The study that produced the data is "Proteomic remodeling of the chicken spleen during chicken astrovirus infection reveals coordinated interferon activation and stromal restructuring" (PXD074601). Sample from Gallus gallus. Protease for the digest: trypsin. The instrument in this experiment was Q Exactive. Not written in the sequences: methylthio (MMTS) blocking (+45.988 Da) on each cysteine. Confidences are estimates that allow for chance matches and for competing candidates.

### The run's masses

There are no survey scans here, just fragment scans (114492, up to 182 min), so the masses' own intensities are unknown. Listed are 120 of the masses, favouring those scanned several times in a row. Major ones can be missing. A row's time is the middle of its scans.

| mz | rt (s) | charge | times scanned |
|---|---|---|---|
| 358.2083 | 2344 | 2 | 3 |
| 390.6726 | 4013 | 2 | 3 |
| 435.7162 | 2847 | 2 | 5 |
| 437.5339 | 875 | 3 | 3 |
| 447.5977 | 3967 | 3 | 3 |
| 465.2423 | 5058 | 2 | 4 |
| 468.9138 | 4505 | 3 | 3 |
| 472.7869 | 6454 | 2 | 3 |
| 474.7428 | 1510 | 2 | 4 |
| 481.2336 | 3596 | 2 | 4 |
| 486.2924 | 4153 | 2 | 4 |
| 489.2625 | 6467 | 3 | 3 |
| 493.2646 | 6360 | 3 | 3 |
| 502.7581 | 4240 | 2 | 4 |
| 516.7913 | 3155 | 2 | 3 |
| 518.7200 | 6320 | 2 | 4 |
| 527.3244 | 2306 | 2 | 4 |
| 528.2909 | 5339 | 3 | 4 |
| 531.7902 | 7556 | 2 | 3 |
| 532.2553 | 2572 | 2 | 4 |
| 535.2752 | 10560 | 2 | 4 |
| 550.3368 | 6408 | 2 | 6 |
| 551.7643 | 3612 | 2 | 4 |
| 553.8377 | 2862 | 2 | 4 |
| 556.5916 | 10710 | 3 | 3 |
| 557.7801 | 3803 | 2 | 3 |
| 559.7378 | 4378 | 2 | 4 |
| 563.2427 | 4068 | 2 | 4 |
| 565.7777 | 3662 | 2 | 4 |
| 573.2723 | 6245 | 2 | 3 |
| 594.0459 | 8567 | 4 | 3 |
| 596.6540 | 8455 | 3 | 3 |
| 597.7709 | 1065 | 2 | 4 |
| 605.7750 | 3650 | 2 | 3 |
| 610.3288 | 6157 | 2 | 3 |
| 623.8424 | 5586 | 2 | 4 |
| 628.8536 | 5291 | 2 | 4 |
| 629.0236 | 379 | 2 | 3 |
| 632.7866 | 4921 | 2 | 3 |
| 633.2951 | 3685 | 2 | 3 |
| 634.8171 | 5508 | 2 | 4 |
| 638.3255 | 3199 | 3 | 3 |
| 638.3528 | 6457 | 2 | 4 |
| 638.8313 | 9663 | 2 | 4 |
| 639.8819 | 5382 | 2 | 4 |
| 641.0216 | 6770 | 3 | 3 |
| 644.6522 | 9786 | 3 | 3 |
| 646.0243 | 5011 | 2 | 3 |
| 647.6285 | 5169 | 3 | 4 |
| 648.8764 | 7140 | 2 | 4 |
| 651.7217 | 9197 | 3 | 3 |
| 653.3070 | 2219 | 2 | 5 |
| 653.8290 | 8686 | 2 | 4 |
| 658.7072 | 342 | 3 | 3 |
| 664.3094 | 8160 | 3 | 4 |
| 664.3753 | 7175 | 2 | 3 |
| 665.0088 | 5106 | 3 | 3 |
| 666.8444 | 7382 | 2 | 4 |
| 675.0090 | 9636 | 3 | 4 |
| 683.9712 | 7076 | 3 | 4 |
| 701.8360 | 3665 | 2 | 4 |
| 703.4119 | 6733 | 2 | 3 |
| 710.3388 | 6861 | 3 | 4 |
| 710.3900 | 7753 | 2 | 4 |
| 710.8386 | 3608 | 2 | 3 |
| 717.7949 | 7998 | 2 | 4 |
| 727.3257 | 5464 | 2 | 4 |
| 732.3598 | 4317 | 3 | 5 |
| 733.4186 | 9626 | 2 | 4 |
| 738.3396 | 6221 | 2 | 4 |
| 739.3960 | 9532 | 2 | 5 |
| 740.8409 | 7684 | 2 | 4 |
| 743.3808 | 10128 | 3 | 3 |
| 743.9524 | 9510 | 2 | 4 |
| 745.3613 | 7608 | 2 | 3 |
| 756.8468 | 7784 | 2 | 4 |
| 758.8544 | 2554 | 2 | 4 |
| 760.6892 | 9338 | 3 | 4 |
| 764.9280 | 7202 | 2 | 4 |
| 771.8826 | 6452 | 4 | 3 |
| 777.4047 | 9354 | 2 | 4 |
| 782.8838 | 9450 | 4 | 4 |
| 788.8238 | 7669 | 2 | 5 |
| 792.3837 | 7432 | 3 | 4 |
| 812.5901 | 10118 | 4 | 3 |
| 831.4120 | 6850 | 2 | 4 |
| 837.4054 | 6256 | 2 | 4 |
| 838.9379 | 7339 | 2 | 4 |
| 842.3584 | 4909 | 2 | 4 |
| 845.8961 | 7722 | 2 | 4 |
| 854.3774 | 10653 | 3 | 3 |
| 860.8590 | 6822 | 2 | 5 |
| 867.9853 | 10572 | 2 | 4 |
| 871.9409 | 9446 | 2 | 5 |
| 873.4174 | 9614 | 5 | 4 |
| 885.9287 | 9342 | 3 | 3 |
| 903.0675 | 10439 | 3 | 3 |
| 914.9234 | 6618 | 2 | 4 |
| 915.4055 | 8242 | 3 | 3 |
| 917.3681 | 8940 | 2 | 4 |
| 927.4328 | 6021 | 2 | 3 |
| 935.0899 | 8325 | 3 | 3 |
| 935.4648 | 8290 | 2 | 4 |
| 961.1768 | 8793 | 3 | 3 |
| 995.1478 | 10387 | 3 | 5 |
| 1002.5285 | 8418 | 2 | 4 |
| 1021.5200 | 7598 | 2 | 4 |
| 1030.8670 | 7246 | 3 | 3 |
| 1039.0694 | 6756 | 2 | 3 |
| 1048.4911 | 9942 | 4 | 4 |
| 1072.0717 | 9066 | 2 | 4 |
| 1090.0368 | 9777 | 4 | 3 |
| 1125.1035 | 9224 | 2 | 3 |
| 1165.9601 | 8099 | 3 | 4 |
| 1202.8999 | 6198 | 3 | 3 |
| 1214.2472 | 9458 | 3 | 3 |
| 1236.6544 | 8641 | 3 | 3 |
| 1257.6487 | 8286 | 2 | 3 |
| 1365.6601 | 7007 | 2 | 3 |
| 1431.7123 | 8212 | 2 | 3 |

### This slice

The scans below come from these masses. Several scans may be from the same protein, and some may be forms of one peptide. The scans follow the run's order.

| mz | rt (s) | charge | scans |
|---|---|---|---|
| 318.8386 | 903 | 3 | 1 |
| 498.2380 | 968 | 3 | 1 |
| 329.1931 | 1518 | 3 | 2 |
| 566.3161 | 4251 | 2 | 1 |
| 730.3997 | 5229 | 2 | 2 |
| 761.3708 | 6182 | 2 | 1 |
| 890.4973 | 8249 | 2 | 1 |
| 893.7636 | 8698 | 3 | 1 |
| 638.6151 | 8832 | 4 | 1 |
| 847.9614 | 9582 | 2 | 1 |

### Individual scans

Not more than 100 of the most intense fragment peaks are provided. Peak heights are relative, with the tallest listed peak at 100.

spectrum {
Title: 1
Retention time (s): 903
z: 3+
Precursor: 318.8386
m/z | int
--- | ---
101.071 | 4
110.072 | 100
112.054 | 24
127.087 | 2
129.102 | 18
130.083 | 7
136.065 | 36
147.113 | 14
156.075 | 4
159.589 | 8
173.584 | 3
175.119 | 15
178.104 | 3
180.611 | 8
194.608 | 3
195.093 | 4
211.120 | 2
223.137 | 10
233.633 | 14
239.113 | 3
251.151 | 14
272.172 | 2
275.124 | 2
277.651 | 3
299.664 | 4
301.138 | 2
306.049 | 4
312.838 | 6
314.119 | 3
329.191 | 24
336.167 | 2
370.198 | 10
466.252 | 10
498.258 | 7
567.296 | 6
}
Assignment: HLHTHGPR (almost certain)
From: C2H2-type domain-containing protein (RCJMB04_1i20, Q5ZMN5)
Ion assignments: imm H (110.07); y1+ (175.12); b3++ (194.61); int. HT-CO (211.12); int. HT (239.11); b2+ (251.15); y2+ (272.17); precursor-H2O+++ (312.84); y3+ (329.19); b3-H2O+ (370.20); y4+ (466.25); y5+ (567.30)

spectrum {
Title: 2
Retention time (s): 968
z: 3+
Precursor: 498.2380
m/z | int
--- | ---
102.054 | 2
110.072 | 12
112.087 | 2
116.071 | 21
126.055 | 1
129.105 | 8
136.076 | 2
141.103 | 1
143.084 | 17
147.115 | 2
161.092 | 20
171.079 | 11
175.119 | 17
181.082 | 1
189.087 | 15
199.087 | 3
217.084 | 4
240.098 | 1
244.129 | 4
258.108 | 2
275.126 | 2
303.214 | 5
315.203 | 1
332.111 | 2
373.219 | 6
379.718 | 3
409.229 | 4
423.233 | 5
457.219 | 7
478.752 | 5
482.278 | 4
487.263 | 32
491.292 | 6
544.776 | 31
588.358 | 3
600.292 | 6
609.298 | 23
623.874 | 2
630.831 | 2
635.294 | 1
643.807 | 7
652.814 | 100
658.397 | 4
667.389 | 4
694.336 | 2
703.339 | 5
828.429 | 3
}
Assignment: STSEDQSTQRPTR (almost certain)
From: Marker of proliferation Ki-67 (MKI67, A0A8V0XI12)
Ion assignments: imm E (102.05); imm R-NH3 (112.09); a2+ (161.09); b2-H2O+ (171.08); y1+ (175.12); b2+ (189.09); int. SE (217.08); b3-H2O+ (258.11); int. SED (332.11); y3+ (373.22); y6++ (379.72); y7++ (423.23); y8-NH3++ (478.75); y8++ (487.26); y9++ (544.78); y10-H2O++ (600.29); y10++ (609.30); y11-H2O++ (643.81); y11++ (652.81); y12-H2O++ (694.34); y12++ (703.34); y7-NH3+ (828.43)

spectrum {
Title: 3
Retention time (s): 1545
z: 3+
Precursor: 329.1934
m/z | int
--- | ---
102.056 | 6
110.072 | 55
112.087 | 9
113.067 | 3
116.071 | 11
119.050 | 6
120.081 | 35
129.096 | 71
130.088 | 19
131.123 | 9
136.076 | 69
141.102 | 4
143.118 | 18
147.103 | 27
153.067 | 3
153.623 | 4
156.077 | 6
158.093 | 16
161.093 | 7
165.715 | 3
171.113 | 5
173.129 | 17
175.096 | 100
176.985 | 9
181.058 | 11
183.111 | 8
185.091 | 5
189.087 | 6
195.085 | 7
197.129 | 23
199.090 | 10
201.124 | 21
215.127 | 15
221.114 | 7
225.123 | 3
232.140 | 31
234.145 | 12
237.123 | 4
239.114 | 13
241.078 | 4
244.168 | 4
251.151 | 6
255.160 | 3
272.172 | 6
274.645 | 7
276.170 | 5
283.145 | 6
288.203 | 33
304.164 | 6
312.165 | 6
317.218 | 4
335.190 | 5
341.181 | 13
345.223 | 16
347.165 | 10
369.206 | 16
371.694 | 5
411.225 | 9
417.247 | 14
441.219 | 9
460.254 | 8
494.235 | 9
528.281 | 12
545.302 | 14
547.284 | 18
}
Assignment: unknown

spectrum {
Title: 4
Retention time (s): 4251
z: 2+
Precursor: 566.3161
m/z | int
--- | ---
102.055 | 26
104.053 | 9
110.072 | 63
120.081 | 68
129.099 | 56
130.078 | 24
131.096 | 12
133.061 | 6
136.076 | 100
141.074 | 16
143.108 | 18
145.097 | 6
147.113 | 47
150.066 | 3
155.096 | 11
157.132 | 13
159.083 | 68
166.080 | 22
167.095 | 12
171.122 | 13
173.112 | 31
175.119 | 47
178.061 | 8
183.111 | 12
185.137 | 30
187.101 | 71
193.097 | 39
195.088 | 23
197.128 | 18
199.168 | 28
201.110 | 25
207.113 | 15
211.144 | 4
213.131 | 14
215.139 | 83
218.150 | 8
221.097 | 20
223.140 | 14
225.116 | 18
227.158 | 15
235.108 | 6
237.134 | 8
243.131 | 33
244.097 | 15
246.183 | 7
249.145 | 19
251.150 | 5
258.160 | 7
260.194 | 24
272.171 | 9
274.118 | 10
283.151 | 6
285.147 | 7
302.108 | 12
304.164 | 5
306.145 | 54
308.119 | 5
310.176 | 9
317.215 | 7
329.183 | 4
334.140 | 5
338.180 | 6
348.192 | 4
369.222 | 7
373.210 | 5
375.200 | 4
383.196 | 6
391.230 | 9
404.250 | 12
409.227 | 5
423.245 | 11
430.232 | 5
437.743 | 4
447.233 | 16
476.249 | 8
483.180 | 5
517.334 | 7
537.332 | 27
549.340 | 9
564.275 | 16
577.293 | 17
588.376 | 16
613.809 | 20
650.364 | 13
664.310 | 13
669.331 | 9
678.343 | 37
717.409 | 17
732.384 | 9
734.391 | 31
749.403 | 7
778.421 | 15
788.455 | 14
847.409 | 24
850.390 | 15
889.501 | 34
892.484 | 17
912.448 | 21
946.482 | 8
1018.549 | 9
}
Assignment: LETAEALSGIK (almost certain)
From: Marker of proliferation Ki-67 (MKI67, A0A8V0XI12)
Ion assignments: imm E (102.06); y1+ (147.11); a2+ (215.14); b2+ (243.13); y2+ (260.19); y3+ (317.22); y4+ (404.25); y5+ (517.33); y6+ (588.38); y7+ (717.41); y8+ (788.46); y9+ (889.50); y10+ (1018.55)

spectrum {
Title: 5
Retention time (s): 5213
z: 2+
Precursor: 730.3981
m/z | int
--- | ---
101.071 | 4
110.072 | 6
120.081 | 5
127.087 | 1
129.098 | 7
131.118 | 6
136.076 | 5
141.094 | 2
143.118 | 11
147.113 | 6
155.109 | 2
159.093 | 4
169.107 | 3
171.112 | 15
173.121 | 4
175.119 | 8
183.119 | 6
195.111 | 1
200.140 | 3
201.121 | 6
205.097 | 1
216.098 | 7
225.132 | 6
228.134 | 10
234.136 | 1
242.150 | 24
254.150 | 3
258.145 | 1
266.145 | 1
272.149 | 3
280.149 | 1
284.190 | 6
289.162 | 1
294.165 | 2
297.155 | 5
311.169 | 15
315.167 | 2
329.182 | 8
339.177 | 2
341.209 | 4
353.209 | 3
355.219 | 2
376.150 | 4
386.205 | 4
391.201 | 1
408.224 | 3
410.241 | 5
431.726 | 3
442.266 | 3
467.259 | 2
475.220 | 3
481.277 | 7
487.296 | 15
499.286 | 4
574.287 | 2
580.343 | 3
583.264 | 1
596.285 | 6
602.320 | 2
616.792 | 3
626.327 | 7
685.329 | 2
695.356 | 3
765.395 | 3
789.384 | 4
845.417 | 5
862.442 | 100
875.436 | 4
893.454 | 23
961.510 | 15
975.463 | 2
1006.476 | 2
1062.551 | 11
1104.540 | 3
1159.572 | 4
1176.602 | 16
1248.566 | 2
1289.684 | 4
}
Assignment: AVINTVPYDVVNR (almost certain)
From: Trimethyllysine dioxygenase, mitochondrial (TMLHE, Q5F4B3)
Ion assignments: imm Y (136.08); a2+ (143.12); b2+ (171.11); y1+ (175.12); int. IN-CO (200.14); int. NT (216.10); int. IN (228.13); y2+ (289.16); int. NTV-H2O (297.16); int. INT-H2O (311.17); int. NTV (315.17); int. INT (329.18); int. PYD (376.15); y7++ (431.73); int. VPYD (475.22); b5-H2O+ (481.28); y4+ (487.30); b5+ (499.29); int. PYDVV (574.29); b6-H2O+ (580.34); y5+ (602.32); y6+ (765.40); y7-NH3+ (845.42); y7+ (862.44); y8+ (961.51); y9+ (1062.55); y10-NH3+ (1159.57); y10+ (1176.60); y11+ (1289.68)
Likely co-fragmented peptide: VLDASWYPPQER, charge 2, m/z 730.86; its peaks: y5+ (626.33); y6+ (789.38); y7+ (975.46); y10+ (1248.57)

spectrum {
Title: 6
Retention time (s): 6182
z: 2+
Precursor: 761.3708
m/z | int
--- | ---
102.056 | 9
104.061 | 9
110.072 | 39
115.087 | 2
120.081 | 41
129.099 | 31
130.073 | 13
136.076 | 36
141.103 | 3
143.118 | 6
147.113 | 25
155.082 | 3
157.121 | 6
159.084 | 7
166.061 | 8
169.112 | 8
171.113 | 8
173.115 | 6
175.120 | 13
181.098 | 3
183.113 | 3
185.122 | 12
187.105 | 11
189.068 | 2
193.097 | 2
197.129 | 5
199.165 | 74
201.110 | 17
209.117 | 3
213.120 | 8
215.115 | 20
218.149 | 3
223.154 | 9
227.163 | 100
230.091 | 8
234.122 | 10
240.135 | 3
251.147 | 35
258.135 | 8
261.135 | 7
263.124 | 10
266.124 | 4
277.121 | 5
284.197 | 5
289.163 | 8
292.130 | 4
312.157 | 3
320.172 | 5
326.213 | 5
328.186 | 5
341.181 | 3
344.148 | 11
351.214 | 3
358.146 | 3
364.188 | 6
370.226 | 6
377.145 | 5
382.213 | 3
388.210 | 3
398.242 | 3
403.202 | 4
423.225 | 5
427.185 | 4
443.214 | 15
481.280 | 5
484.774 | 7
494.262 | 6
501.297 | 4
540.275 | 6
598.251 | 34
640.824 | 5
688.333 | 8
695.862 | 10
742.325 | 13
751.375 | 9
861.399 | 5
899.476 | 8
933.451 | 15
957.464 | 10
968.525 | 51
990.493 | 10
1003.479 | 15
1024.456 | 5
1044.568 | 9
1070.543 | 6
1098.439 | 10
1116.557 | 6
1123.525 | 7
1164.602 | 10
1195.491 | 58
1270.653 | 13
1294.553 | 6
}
Assignment: ILVPEMNDDAFEK isolated at M+1 (almost certain)
From: UDP-glucose ceramide glucosyltransferase-like 1 (UGGT2, A0A8V0XQS7)
Ion assignments: imm E (102.06); imm F (120.08); y1+ (147.11); y3+ (423.23); y4+ (494.26); y10++ (598.25); y9+ (1098.44); y10+ (1195.49); y11+ (1294.55)

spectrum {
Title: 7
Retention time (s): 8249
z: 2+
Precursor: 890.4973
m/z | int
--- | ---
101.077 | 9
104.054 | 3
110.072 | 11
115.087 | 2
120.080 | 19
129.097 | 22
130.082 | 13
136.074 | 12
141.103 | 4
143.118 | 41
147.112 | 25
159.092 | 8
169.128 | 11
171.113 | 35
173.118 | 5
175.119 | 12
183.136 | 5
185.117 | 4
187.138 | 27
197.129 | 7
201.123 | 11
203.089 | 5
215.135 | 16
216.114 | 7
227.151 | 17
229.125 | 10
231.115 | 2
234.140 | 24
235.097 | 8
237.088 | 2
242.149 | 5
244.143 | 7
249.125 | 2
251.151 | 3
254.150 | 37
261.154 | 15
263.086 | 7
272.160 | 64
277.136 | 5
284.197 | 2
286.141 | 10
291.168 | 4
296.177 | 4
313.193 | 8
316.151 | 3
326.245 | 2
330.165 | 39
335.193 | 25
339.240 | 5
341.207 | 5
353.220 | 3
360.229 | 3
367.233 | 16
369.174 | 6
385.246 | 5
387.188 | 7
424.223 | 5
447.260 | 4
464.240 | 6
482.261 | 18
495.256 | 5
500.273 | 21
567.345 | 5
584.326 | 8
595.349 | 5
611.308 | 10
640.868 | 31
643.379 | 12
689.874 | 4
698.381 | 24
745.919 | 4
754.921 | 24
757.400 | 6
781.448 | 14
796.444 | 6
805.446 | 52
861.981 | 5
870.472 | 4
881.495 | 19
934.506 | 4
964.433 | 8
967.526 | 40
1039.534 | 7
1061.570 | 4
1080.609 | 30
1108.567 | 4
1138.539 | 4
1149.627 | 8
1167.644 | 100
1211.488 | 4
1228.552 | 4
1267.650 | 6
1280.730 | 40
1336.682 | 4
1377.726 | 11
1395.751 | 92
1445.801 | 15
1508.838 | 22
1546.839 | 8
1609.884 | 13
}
Assignment: unidentified

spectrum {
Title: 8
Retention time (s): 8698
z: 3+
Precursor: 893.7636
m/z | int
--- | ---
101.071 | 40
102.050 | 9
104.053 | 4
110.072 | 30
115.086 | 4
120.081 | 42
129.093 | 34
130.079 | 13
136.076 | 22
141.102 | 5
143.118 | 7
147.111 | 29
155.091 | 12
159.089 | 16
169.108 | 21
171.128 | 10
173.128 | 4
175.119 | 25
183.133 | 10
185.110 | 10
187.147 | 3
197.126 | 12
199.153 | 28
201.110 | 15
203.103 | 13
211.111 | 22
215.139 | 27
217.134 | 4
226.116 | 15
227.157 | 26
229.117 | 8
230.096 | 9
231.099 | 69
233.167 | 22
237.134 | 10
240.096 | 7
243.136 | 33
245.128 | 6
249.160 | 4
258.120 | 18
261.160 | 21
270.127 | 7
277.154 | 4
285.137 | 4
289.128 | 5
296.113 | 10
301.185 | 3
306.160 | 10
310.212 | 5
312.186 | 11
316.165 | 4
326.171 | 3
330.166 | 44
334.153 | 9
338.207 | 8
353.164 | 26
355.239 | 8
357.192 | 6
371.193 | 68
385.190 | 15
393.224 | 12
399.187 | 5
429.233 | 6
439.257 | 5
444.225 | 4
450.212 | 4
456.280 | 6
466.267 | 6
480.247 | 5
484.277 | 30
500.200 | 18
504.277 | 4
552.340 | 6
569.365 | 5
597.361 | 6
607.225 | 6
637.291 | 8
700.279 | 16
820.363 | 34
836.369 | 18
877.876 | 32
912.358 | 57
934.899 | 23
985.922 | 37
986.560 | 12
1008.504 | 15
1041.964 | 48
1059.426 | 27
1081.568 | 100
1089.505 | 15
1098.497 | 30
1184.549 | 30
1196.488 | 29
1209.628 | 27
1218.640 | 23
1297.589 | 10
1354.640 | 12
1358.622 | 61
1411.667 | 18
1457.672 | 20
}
Assignment: LEQLILTNN[+0.9840]GISSVHFPDAEFGCK (highly likely)
From: Tubulin-specific chaperone E (TBCE, A0A8V0Y246)
Ion assignments: imm Q (101.07); imm H (110.07); imm F (120.08); y1+ (147.11); a2+ (215.14); b2+ (243.14); y2+ (296.11); b3+ (371.19); a4+ (456.28); b4-H2O+ (466.27); b4+ (484.28); y4+ (500.20); a5+ (569.37); b5+ (597.36); y6+ (700.28); y15++ (820.36); y16++ (877.88); y8+ (912.36); y17++ (934.90); y19++ (1041.96); y9+ (1059.43); y20-H2O++ (1089.51); y20++ (1098.50); y10+ (1196.49)

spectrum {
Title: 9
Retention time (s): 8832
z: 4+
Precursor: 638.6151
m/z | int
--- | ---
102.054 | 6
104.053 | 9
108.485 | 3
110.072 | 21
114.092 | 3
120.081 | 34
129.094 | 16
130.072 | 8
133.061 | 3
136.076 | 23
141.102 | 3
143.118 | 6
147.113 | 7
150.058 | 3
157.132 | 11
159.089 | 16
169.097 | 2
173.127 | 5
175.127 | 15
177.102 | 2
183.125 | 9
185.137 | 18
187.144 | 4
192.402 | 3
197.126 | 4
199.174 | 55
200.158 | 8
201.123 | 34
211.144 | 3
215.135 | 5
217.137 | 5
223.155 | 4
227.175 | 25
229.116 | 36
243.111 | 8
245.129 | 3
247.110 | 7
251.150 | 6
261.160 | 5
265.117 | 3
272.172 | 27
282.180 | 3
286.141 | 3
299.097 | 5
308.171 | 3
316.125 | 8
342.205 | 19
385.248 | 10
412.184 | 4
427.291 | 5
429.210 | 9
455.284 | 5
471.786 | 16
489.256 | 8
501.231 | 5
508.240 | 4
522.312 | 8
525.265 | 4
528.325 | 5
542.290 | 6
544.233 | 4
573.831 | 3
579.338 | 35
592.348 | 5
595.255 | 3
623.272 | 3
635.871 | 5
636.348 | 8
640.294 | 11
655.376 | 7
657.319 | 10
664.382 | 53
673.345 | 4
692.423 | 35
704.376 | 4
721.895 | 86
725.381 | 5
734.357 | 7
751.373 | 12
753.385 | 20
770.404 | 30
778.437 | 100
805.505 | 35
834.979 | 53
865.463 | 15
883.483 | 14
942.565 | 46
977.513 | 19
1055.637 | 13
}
Assignment: LLDLSNNLLLDGSQLHLIGHLPR (almost certain)
From: Tubulin-specific chaperone E (TBCE, A0A8V0Y246)
Ion assignments: imm H (110.07); int. LS-CO (173.13); int. LS (201.12); int. LP (211.14); int. LH-CO (223.16); b2+ (227.18); int. LD (229.12); int. LH (251.15); y2+ (272.17); int. LDG (286.14); int. IGH (308.17); int. SNN (316.13); b3+ (342.21); a4+ (427.29); int. LSNN (429.21); b4+ (455.28); y8++ (471.79); y4+ (522.31); y9++ (528.33); y5+ (579.34); y10++ (592.35); y11++ (635.87); y12-H2O++ (655.38); y12++ (664.38); y6+ (692.42); y13++ (721.90); b7-NH3+ (753.39); b7+ (770.40); y14++ (778.44); y7+ (805.51); y15++ (834.98); b8-H2O+ (865.46); b8+ (883.48); y8+ (942.57); y9+ (1055.64)

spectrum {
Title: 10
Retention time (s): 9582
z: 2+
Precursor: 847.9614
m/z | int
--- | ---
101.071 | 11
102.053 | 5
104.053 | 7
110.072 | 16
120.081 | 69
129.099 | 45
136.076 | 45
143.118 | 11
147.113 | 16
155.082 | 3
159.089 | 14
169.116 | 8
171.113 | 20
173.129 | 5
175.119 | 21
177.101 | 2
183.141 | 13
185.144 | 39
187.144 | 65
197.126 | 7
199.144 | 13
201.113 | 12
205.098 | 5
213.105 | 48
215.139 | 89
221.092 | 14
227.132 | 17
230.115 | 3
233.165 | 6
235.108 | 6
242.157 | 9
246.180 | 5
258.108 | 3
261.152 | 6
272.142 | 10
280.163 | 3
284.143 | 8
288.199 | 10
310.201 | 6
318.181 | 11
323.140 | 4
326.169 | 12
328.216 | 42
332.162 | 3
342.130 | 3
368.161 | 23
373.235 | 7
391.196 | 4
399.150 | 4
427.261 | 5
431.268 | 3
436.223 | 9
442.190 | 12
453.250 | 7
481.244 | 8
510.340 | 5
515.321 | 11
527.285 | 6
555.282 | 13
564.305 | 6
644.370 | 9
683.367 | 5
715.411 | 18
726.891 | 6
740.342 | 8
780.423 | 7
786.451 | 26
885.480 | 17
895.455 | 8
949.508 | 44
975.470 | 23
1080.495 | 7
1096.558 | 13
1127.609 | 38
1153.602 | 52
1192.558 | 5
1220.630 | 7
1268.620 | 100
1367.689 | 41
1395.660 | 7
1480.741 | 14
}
Assignment: TLLVDGFYAAEQVLR (almost certain)
From: Trimethyllysine dioxygenase, mitochondrial (TMLHE, Q5F4B3)
Ion assignments: imm Q (101.07); imm F (120.08); imm Y (136.08); y1+ (175.12); int. GF-CO (177.10); a2+ (187.14); b2-H2O+ (197.13); int. GF (205.10); b2+ (215.14); int. EQ-CO (230.12); int. YA (235.11); int. EQ (258.11); y2+ (288.20); int. GFY (368.16); y4+ (515.32); y5+ (644.37); y6+ (715.41); y7+ (786.45); y8+ (949.51); y9+ (1096.56); y10+ (1153.60); y11+ (1268.62); y12+ (1367.69)

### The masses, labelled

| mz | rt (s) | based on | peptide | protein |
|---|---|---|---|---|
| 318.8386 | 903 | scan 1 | HLHTHGPR | C2H2-type domain-containing protein (Q5ZMN5) |
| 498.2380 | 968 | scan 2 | STSEDQSTQRPTR | MKI67 |
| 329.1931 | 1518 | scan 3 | not assigned | - |
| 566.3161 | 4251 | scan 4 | LETAEALSGIK | MKI67 |
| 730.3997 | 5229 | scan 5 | AVINTVPYDVVNR | TMLHE |
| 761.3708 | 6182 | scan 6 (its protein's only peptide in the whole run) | ILVPEMNDDAFEK isolated at M+1 | UGGT2 (rests on one peptide) |
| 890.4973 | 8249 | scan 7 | not assigned | - |
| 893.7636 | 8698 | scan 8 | LEQLILTNN[+0.9840]GISSVHFPDAEFGCK | TBCE |
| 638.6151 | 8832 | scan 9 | LLDLSNNLLLDGSQLHLIGHLPR | TBCE |
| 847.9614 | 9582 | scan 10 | TLLVDGFYAAEQVLR | TMLHE |

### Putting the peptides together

- Scans 2 and 4: 2 peptides of Marker of proliferation Ki-67 (MKI67, A0A8V0XI12). These scans cover residues 1272-1282 and 1490-1502 of its 2540 residues.
- Scans 5 and 10: 2 peptides of Trimethyllysine dioxygenase, mitochondrial (TMLHE, Q5F4B3). These scans cover residues 266-280 and 336-348 of its 418 residues.
- Scans 8 and 9: 2 peptides of Tubulin-specific chaperone E (TBCE, A0A8V0Y246). These scans cover residues 257-303 of its 528 residues.